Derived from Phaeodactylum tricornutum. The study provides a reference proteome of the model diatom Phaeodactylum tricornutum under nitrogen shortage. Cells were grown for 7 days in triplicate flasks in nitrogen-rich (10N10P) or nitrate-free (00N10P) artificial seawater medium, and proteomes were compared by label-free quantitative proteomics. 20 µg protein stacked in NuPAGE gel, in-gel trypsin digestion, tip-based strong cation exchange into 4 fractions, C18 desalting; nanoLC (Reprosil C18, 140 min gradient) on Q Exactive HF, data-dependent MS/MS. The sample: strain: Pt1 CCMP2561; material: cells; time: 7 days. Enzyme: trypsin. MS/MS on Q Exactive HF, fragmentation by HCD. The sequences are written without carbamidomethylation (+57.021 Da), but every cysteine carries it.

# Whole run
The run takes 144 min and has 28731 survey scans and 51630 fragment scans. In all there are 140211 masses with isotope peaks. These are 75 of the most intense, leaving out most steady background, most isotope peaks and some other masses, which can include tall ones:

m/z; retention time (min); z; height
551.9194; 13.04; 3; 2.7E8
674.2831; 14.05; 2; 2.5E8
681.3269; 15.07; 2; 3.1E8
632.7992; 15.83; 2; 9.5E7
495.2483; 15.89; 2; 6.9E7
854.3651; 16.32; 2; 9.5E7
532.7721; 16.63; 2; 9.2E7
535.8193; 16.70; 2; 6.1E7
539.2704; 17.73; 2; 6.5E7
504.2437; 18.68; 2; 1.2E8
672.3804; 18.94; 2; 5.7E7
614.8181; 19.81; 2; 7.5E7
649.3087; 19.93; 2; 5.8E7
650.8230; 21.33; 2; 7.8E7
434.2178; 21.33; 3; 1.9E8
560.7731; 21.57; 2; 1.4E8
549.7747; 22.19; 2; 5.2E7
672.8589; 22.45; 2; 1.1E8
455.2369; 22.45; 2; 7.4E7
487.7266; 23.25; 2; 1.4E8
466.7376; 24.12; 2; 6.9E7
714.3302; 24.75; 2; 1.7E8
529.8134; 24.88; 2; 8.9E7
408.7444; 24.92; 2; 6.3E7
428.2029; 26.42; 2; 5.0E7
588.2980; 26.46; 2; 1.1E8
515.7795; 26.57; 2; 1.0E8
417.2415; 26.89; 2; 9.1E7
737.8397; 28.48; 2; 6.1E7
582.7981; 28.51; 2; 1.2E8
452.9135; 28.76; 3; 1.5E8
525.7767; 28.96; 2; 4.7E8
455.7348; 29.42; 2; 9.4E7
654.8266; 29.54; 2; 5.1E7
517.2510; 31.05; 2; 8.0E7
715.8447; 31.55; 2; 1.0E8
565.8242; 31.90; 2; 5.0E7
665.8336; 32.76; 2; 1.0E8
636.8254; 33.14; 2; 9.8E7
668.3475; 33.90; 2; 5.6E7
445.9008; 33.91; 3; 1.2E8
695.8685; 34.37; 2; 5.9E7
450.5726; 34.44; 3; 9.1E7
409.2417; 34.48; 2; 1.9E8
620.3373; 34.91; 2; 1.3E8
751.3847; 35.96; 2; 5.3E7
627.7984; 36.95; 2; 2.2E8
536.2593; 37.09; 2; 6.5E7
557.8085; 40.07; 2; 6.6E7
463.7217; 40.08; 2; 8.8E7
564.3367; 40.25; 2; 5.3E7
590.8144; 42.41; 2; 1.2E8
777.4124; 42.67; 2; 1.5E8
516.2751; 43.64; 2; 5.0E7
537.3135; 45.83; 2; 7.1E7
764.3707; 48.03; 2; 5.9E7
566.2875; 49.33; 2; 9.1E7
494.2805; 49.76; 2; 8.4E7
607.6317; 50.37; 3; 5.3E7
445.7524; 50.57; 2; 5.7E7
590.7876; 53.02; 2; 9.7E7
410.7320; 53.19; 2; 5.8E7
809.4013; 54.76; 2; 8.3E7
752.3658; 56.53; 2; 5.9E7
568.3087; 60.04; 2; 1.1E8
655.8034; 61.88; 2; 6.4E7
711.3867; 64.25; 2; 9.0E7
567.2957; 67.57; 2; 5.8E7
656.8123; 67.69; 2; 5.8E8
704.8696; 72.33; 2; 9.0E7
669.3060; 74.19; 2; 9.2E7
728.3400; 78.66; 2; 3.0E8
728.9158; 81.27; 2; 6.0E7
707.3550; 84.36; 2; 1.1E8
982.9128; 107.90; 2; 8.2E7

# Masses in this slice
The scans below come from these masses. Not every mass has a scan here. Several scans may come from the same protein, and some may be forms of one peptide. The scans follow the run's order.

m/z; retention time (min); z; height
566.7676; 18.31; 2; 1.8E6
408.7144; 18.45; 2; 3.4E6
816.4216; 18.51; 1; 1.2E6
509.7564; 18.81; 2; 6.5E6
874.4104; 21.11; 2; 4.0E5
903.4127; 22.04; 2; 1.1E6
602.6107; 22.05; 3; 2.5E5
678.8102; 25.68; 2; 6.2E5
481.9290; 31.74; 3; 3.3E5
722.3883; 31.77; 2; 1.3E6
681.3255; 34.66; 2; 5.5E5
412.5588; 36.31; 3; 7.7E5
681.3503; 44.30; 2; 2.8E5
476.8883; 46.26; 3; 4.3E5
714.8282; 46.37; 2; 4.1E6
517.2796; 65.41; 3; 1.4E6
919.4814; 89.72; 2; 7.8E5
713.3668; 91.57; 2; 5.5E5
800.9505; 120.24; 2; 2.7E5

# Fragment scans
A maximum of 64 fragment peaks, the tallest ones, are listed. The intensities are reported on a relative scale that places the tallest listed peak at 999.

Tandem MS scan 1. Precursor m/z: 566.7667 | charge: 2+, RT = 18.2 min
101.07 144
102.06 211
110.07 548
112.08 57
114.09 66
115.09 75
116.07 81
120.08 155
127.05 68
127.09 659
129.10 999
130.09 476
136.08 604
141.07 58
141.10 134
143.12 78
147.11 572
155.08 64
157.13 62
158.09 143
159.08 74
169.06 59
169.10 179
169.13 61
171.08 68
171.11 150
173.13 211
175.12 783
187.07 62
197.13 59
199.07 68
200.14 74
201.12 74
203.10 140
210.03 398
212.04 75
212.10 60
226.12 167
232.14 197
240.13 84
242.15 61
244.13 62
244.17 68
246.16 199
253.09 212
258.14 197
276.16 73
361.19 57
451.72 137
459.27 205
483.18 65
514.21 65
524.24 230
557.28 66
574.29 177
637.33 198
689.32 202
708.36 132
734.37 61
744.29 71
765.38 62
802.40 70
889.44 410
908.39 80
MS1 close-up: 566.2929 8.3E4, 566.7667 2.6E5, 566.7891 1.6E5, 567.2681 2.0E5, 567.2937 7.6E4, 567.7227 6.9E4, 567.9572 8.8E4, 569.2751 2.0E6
Call: TEHDFNLEK (99%)
From: V-type proton ATPase subunit E (PHATRDRAFT_29711, B7G7X7)
What each peak is: 129.10 [y1-H2O], 147.11 [y1], 110.07 [imm(H)], 130.09 [y1-NH3], 102.06 [imm(E)], 258.14 [y2-H2O], 120.08 [imm(F)], 203.10 [a2], 451.72 [y7²⁺], 276.16 [y2], 744.29 [b6], 514.21 [int HDFN], 483.18 [b4], 765.38 [y6]

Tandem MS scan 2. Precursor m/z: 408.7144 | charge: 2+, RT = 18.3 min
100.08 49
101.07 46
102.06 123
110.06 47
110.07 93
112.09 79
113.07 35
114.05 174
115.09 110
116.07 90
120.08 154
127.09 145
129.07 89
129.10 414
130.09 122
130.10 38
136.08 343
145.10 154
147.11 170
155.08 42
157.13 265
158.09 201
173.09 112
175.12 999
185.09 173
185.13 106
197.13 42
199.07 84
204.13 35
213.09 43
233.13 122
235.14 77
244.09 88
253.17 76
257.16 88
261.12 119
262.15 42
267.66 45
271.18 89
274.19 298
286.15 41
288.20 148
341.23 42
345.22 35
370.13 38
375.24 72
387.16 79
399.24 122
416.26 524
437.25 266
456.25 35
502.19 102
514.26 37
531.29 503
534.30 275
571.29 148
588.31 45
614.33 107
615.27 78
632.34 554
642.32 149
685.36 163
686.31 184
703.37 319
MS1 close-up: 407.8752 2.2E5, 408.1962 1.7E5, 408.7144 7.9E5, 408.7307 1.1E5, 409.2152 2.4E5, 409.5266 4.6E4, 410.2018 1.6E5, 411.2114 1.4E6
Call: [+42.0106]-AATDQIR (99%)
From: V-type proton ATPase subunit E (PHATRDRAFT_29711, B7G7X7)
What each peak is: 175.12 [y1], 632.34 [y5], 416.26 [y3], 531.29 [y4], 703.37 [y6], 158.09 [y1-NH3], 114.05 [b1], 185.09 [b2], 685.36 [y6-H2O], 145.10 [int AT-CO], 288.20 [y2], 399.24 [y3-NH3], 173.09 [int AT], 614.33 [y5-H2O], 271.18 [y2-NH3], 244.09 [int DQ], 112.09 [imm(R-NH3)], 101.07 [imm(Q)], 155.08 [int AT-H2O], 514.26 [y4-NH3]

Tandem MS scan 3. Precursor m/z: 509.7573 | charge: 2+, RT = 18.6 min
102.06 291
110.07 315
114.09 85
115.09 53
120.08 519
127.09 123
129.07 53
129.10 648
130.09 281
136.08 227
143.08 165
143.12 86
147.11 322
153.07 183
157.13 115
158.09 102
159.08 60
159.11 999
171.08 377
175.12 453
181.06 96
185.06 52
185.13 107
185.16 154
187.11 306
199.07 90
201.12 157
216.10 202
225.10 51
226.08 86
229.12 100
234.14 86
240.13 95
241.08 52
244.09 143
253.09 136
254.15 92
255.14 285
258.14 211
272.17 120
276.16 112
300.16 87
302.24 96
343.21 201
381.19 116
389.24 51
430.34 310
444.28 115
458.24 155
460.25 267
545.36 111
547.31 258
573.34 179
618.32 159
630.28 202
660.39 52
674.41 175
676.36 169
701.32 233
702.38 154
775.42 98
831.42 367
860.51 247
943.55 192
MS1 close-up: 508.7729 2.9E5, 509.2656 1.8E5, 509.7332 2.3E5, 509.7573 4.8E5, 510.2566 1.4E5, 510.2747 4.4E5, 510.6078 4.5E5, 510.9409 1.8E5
Call: NEDIGTIEK (99%)
From: V-type proton ATPase subunit E (PHATRDRAFT_29711, B7G7X7)
What each peak is: 129.10 [y1-H2O], 147.11 [y1], 102.06 [imm(E)], 130.09 [y1-NH3], 547.31 [y5], 258.14 [y2-H2O], 216.10 [a2], 244.09 [b2], 276.16 [y2], 775.42 [y7], 226.08 [b2-H2O], 660.39 [y6], 389.24 [y3]

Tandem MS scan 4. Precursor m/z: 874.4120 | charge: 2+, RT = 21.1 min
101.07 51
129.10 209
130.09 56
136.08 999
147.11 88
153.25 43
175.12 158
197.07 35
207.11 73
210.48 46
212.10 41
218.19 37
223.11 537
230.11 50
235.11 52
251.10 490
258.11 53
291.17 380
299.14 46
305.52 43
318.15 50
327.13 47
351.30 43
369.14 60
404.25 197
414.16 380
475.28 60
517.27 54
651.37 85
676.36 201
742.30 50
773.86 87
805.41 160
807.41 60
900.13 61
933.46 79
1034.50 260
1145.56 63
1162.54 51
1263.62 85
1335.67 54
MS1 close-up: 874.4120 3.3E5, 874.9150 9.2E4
Call: SYYATQTQESNAIGSK (99%)
From: Plastid lipid-associated protein/fibrillin conserved domain-containing protein (PTTT1_LOCUS49506, A0A8J9TF31)
What each peak is: 136.08 [imm(Y)], 223.11 [a2], 251.10 [b2], 414.16 [b3], 291.17 [y3], 1034.50 [y10], 129.10 [y1-H2O], 676.36 [y7], 404.25 [y4], 805.41 [y8], 147.11 [y1], 1263.62 [y12], 933.46 [y9], 207.11 [int YA-CO], 1145.56 [y11-NH3], 475.28 [y5], 130.09 [y1-NH3], 258.11 [int QE], 235.11 [int YA], 101.07 [imm(Q)], 230.11 [int TQ], 327.13 [int YY], 299.14 [int YY-CO], 212.10 [int TQ-H2O]

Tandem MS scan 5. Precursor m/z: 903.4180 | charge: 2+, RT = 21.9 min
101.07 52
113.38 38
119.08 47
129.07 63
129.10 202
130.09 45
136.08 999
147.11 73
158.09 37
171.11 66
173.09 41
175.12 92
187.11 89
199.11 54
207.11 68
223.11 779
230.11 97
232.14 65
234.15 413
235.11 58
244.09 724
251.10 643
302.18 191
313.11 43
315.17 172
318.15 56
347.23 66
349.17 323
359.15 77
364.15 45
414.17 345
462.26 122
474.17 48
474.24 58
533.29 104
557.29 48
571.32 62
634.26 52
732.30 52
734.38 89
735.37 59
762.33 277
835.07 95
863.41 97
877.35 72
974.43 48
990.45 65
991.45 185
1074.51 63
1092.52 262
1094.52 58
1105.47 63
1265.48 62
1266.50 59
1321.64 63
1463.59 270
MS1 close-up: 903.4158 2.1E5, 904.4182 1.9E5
Call: SYYATQTQESNAIDSK (90%)
From: a variant or close relative of Plastid lipid-associated protein/fibrillin conserved domain-containing protein (PTTT1_LOCUS49506, A0A8J9TF31)
What each peak is: 136.08 [imm(Y)], 223.11 [a2], 251.10 [b2], 234.15 [y2], 414.17 [b3], 349.17 [y3], 1092.52 [y10], 129.10 [y1-H2O], 462.26 [y4], 533.29 [y5], 230.11 [int TQ], 863.41 [y8], 734.38 [y7], 147.11 [y1], 207.11 [int YA-CO], 1321.64 [y12], 1074.51 [y10-H2O], 235.11 [int YA], 101.07 [imm(Q)], 130.09 [y1-NH3], 173.09 [int AT]
Apparently also in the isolation window: AGDVPTCDLDCQNQGR (2+), giving 129.07 [b2], 175.12 [y1], 232.14 [y2], 244.09 [b3], 762.33 [y6], 990.45 [y8], 1105.47 [y9]

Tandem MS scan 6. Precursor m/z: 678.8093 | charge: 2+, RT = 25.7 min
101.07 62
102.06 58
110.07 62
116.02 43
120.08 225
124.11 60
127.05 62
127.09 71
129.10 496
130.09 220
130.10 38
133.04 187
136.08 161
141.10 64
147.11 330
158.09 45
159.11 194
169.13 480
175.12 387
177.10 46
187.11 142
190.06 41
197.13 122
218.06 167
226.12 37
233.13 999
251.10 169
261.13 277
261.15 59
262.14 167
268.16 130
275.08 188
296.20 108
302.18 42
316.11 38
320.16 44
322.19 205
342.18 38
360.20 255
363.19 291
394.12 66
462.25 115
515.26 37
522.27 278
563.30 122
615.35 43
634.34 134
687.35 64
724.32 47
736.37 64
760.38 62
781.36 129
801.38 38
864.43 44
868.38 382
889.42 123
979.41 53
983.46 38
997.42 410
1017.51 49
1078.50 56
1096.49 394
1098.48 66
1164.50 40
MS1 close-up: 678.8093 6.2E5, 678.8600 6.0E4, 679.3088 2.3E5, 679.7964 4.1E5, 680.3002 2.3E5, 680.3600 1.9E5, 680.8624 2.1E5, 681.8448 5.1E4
Call: M[+15.9949]IVESGSDAEFR (99%)
From: Plastid lipid-associated protein/fibrillin conserved domain-containing protein (PTTT1_LOCUS49078, A0A8J9X9K9)
What each peak is: 233.13 [a2], 997.42 [y9], 1096.49 [y10], 175.12 [y1], 868.38 [y8], 522.27 [y4], 261.13 [b2], 360.20 [b3], 120.08 [imm(F)], 322.19 [y2], 781.36 [y7], 197.13 [b2-CH4SO], 296.20 [b3-CH4SO], 102.06 [imm(E)], 1078.50 [y10-H2O], 979.41 [y9-H2O], 724.32 [y6], 158.09 [y1-NH3], 1164.50 [b11-H2O], 316.11 [int DAE], 342.18 [b3-H2O]
Apparently also in the isolation window: CGGTDSFATVTDK (2+), giving 147.11 [y1], 218.06 [b2], 262.14 [y2], 275.08 [b3], 363.19 [y3], 462.25 [y4], 563.30 [y5], 634.34 [y6]

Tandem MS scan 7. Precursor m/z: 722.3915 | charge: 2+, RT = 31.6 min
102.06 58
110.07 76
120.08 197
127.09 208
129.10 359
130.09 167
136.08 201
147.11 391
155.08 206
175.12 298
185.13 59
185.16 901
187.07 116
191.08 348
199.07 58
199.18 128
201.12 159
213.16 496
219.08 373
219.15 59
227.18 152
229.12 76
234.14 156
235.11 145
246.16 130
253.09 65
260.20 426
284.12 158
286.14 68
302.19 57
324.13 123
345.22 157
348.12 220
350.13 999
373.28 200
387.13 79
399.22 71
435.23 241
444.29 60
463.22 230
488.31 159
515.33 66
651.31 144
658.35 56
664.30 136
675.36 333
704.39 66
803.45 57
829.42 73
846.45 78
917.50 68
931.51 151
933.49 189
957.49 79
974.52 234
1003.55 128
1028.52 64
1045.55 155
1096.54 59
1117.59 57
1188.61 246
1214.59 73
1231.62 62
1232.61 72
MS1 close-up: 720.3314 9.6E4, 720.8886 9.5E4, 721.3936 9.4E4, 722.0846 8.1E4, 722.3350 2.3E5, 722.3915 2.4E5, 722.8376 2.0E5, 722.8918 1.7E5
Call: LVADAGAK[+43.0058]CAVVAR (90%)
From: V-type proton ATPase subunit E (PHATRDRAFT_29711, B7G7X7)
What each peak is: 185.16 [a2], 213.16 [b2], 675.36 [y6], 175.12 [y1], 974.52 [y9], 345.22 [y3], 1045.55 [y10], 246.16 [y2], 957.49 [y9-NH3], 846.45 [y7], 1214.59 [y12-NH3], 399.22 [b4], 917.50 [y8], 286.14 [int VAD], 515.33 [y5], 1028.52 [y10-NH3], 1231.62 [y12], 444.29 [y4]

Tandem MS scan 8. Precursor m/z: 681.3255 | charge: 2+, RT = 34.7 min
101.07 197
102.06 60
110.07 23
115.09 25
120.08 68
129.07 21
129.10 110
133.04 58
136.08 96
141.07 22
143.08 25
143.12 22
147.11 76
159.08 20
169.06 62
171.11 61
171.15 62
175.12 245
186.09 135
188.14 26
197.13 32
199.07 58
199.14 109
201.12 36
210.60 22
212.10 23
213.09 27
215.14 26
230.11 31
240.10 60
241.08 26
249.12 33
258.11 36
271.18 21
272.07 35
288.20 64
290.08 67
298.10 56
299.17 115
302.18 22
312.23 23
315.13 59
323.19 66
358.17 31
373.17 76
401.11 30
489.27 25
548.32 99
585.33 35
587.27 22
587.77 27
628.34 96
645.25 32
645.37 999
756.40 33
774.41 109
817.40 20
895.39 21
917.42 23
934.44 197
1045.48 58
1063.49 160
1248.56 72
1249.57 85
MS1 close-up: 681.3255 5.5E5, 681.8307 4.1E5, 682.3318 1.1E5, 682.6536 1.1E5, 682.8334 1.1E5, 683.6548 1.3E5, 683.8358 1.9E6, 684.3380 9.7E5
Call: IGQECEPPYIR (90%)
From: Plastid lipid-associated protein/fibrillin conserved domain-containing protein (PTTT1_LOCUS49506, A0A8J9TF31)
What each peak is: 645.37 [y5], 175.12 [y1], 101.07 [imm(Q)], 934.44 [y7], 1063.49 [y8], 186.09 [int GQ], 299.17 [b3], 774.41 [y6], 548.32 [y4], 136.08 [imm(Y)], 628.34 [y5-NH3], 1249.57 [y10+i], 1248.56 [y10], 290.08 [int EC], 323.19 [y5²⁺], 288.20 [y2], 171.11 [b2], 102.06 [imm(E)], 240.10 [int QE-H2O], 315.13 [int GQE], 1045.48 [y8-H2O], 133.04 [imm(C(cam))], 258.11 [int QE], 272.07 [int EC-H2O], 756.40 [y6-H2O], 230.11 [int QE-CO], 358.17 [int PPY], 587.77 [y9-NH3²⁺], 917.42 [y7-NH3], 587.27 [y9-H2O²⁺], 143.12 [a2], 271.18 [a3]

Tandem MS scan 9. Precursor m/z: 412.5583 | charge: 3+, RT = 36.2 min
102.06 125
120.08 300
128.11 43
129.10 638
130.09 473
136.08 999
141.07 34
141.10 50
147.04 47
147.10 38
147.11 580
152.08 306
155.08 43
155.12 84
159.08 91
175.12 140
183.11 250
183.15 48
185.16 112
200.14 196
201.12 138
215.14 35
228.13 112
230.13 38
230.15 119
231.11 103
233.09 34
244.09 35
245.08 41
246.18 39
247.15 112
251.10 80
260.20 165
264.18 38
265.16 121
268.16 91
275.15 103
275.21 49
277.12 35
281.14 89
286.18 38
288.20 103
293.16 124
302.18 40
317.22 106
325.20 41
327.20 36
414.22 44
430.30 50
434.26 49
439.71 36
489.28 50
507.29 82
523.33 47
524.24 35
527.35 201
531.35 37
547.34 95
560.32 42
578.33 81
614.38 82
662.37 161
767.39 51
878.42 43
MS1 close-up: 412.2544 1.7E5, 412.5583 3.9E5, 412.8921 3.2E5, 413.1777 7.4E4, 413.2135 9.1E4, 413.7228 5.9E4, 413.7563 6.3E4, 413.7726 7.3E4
Call: LNIQDEFTKK (98%)
From: V-type proton ATPase subunit E (PHATRDRAFT_29711, B7G7X7)
What each peak is: 129.10 [y1-H2O], 147.11 [y1], 130.09 [y1-NH3], 120.08 [imm(F)], 200.14 [a2], 102.06 [imm(E)], 228.13 [b2], 767.39 [y6], 275.21 [y2], 523.33 [y4], 878.42 [y7-NH3], 439.71 [y7-NH3²⁺]

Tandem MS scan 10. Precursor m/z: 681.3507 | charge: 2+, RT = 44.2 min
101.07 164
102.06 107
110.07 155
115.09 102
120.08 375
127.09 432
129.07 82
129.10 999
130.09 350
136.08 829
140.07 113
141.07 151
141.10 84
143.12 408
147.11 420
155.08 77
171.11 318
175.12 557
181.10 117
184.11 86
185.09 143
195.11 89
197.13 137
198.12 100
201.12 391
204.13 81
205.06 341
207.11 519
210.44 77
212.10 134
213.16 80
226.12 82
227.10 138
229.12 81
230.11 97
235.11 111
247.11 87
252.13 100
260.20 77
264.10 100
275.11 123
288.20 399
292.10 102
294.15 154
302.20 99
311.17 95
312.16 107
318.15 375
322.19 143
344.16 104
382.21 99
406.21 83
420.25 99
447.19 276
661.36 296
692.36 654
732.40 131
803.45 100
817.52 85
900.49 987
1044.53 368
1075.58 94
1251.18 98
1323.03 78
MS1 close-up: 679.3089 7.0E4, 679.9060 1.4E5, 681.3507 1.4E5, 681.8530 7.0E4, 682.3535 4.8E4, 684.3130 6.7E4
Call: AVM[+15.9949]GSPAAPEFIR (99%)
From: indole-3-glycerol-phosphate synthase (PTTT1_LOCUS3178, A0A8J9T501)
What each peak is: 900.49 [y8], 175.12 [y1], 143.12 [a2], 288.20 [y2], 318.15 [b3], 120.08 [imm(F)], 1044.53 [y10], 171.11 [b2], 661.36 [y5], 732.40 [y6], 102.06 [imm(E)], 292.10 [int M[+15.9949]GS], 803.45 [y7], 311.17 [b4-CH4SO]

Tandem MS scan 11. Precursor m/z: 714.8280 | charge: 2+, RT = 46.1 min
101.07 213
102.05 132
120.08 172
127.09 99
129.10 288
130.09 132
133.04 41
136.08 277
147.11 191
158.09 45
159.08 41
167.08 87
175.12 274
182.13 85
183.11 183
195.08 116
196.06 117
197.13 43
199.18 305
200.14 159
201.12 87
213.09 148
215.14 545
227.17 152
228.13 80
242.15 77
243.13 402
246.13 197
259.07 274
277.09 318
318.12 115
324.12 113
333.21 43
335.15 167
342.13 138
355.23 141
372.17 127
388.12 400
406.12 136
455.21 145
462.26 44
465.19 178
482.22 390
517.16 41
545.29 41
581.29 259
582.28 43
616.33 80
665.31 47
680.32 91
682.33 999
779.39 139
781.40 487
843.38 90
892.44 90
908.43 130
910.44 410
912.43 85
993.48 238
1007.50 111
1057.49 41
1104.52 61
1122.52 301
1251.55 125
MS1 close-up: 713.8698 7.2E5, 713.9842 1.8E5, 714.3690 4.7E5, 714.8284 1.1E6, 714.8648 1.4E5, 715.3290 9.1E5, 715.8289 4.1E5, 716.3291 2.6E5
Call: IEEM[+15.9949]EVTVFCR (99%)
From: V-type proton ATPase subunit E (PHATRDRAFT_29711, B7G7X7)
What each peak is: 682.33 [y5], 215.14 [a2], 781.40 [y6], 910.44 [y7], 243.13 [b2], 388.12 [int EEM[+15.9949]-H2O], 482.22 [y3], 277.09 [int EM[+15.9949]], 1122.52 [y9-CH4SO], 175.12 [y1], 581.29 [y4], 993.48 [y8-CH4SO], 183.11 [int VT-H2O], 465.19 [y3-NH3], 120.08 [imm(F)], 335.15 [y2], 455.21 [b4-CH4SO], 406.12 [int EEM[+15.9949]], 102.05 [imm(E)], 372.17 [b3], 318.12 [y2-NH3], 892.44 [y7-H2O], 201.12 [int VT], 665.31 [y5-NH3], 158.09 [y1-NH3], 133.04 [imm(C(cam))], 1057.49 [y8]
Apparently also in the isolation window: LLQVEYAM[+15.9949]ESVK (2+), giving 147.11 [y1], 227.17 [b2], 333.21 [y3], 355.23 [b3], 462.26 [y4], 680.32 [y6], 843.38 [y7]

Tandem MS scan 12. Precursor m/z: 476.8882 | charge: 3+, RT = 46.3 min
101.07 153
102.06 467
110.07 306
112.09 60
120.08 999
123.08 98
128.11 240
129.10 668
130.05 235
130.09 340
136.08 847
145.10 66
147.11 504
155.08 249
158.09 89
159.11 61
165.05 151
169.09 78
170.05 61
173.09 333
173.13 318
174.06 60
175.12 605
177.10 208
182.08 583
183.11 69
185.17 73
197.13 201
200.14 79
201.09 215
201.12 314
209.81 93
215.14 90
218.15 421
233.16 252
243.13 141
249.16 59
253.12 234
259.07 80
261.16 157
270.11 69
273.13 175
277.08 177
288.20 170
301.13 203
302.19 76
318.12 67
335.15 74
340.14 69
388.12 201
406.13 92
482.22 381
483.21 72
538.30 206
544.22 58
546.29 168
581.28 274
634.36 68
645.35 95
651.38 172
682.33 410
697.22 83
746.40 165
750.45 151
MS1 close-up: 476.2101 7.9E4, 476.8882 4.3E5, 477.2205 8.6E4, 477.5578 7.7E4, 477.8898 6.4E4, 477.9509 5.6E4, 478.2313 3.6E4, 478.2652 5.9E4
The same neutral mass as scan 11, in a different charge state and at about the same time. The peaks in common include that scan's b2, y1, y2, y3, y4 and y5.
Call: IEEM[+15.9949]EVTVFCR (99%)
From: V-type proton ATPase subunit E (PHATRDRAFT_29711, B7G7X7)
What each peak is: 120.08 [imm(F)], 175.12 [y1], 102.06 [imm(E)], 682.33 [y5], 482.22 [y3], 581.28 [y4], 388.12 [int EEM[+15.9949]-H2O], 243.13 [b2], 406.13 [int EEM[+15.9949]], 215.14 [a2], 158.09 [y1-NH3], 335.15 [y2], 318.12 [y2-NH3], 112.09 [imm(R-NH3)]

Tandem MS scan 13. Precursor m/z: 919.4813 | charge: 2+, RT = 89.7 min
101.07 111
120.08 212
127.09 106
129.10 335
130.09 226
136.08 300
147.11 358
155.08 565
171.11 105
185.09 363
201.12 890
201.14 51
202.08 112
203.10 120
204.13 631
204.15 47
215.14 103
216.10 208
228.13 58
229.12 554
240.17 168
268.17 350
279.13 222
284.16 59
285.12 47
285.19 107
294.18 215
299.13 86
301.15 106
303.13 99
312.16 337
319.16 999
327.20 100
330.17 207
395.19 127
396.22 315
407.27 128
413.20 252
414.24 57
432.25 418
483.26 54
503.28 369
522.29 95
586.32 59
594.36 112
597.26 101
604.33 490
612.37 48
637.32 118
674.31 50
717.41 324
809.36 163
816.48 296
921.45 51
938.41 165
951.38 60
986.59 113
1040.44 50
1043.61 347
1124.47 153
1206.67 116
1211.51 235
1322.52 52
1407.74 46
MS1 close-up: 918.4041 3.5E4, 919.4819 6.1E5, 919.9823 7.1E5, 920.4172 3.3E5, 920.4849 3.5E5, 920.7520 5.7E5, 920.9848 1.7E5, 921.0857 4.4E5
Call: DLTTNSYGGIVLTALN[+0.9840]GK (99%)
From: V-type proton ATPase subunit E (PHATRDRAFT_29711, B7G7X7)
What each peak is: 319.16 [y3], 201.12 [a2], 204.13 [y2], 229.12 [b2], 604.33 [y6], 432.25 [y4], 503.28 [y5], 185.09 [int TT-H2O], 147.11 [y1], 1043.61 [y11], 312.16 [b3-H2O], 129.10 [y1-H2O], 717.41 [y7], 136.08 [imm(Y)], 816.48 [y8], 413.20 [b4-H2O], 130.09 [y1-NH3], 216.10 [int TN], 330.17 [b3], 203.10 [int TT], 1206.67 [y12], 986.59 [y10], 202.08 [int NS], 301.15 [y3-H2O], 171.11 [int GI], 215.14 [int LT], 327.20 [int GGIV], 303.13 [int TNS], 586.32 [y6-H2O], 228.13 [int GGI], 414.24 [y4-H2O], 285.12 [int TNS-H2O], 1407.74 [y14]

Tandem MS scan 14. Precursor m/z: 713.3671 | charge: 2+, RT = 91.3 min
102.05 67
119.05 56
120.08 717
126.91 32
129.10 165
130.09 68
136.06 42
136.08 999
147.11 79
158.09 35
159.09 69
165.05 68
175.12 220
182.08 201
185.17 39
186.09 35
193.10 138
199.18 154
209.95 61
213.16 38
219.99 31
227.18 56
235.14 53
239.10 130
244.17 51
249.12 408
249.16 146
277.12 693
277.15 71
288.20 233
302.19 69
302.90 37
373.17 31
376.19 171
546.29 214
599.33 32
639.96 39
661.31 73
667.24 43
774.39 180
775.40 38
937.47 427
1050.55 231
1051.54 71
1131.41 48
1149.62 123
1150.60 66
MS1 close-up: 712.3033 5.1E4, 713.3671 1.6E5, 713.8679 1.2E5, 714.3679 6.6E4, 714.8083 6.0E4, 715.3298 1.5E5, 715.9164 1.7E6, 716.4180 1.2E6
Call: FEVLYLDEELR (99%)
From: Plastid lipid-associated protein/fibrillin conserved domain-containing protein (PTTT1_LOCUS49506, A0A8J9TF31)
What each peak is: 136.08 [imm(Y)], 120.08 [imm(F)], 277.12 [b2], 937.47 [y7], 249.12 [a2], 288.20 [y2], 1050.55 [y8], 175.12 [y1], 546.29 [y4], 774.39 [y6], 376.19 [b3], 1149.62 [y9], 661.31 [y5], 102.05 [imm(E)], 185.17 [int VL-CO], 213.16 [int VL], 158.09 [y1-NH3]

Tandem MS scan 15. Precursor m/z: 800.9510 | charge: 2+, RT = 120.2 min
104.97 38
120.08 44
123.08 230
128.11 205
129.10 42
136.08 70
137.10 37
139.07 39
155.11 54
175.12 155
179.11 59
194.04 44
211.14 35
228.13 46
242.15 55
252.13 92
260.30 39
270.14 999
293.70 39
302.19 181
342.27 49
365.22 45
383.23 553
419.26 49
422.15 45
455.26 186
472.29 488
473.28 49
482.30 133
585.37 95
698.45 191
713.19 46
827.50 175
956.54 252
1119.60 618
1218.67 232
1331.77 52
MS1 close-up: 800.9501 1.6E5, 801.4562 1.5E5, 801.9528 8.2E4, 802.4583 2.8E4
Call: [+42.0106]-LNLVYEELLPSIR (85%); none of these (15%)
From: V-type proton ATPase subunit E (PHATRDRAFT_29711, B7G7X7)
What each peak is: 270.14 [b2], 1119.60 [y9], 383.23 [b3], 472.29 [y4], 956.54 [y8], 1218.67 [y10], 128.11 [a1], 698.45 [y6], 455.26 [y4-NH3], 827.50 [y7], 175.12 [y1], 482.30 [b4], 585.37 [y5], 252.13 [b2-H2O], 136.08 [imm(Y)], 242.15 [a2], 1331.77 [y11], 228.13 [int NL], 422.15 [int YEE], 365.22 [b3-H2O], 211.14 [int LP]

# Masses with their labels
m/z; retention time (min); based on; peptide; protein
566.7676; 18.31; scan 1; TEHDFNLEK; V-type proton ATPase subunit E (B7G7X7)
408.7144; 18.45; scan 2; [+42.0106]-AATDQIR; V-type proton ATPase subunit E (B7G7X7)
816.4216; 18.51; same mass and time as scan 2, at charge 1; [+42.0106]-AATDQIR; V-type proton ATPase subunit E (B7G7X7)
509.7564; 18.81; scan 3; NEDIGTIEK; V-type proton ATPase subunit E (B7G7X7)
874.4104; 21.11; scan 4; SYYATQTQESNAIGSK; Plastid lipid-associated protein/fibrillin conserved domain-containing protein (A0A8J9TF31)
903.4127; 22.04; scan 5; SYYATQTQESNAIDSK; a variant or close relative of Plastid lipid-associated protein/fibrillin conserved domain-containing protein (A0A8J9TF31)
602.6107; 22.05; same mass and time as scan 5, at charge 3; SYYATQTQESNAIDSK; a variant or close relative of Plastid lipid-associated protein/fibrillin conserved domain-containing protein (A0A8J9TF31)
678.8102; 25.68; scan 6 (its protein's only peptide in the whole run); M[+15.9949]IVESGSDAEFR; Plastid lipid-associated protein/fibrillin conserved domain-containing protein (A0A8J9X9K9) (rests on one peptide)
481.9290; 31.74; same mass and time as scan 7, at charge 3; LVADAGAK[+43.0058]CAVVAR; V-type proton ATPase subunit E (B7G7X7)
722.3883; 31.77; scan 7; LVADAGAK[+43.0058]CAVVAR; V-type proton ATPase subunit E (B7G7X7)
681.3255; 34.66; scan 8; IGQECEPPYIR; Plastid lipid-associated protein/fibrillin conserved domain-containing protein (A0A8J9TF31)
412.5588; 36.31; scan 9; LNIQDEFTKK; V-type proton ATPase subunit E (B7G7X7)
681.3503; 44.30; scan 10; AVM[+15.9949]GSPAAPEFIR; indole-3-glycerol-phosphate synthase (A0A8J9T501)
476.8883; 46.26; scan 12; IEEM[+15.9949]EVTVFCR; V-type proton ATPase subunit E (B7G7X7)
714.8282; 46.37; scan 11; IEEM[+15.9949]EVTVFCR; V-type proton ATPase subunit E (B7G7X7)
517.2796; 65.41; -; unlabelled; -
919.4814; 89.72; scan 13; DLTTNSYGGIVLTALN[+0.9840]GK; V-type proton ATPase subunit E (B7G7X7)
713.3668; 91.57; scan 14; FEVLYLDEELR; Plastid lipid-associated protein/fibrillin conserved domain-containing protein (A0A8J9TF31)
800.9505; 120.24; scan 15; [+42.0106]-LNLVYEELLPSIR; V-type proton ATPase subunit E (B7G7X7)

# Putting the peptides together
- Scans 1, 2, 3, 7, 9, 11, 12, 13 and 15: 8 peptides of V-type proton ATPase subunit E (PHATRDRAFT_29711, B7G7X7). These scans cover residues 2-8, 29-37, 46-55, 89-102, 121-140, 174-191 and 202-214 of its 221 residues.
- Scans 4, 5, 8 and 14: 4 peptides of Plastid lipid-associated protein/fibrillin conserved domain-containing protein (PTTT1_LOCUS49506, A0A8J9TF31) or of its close relatives.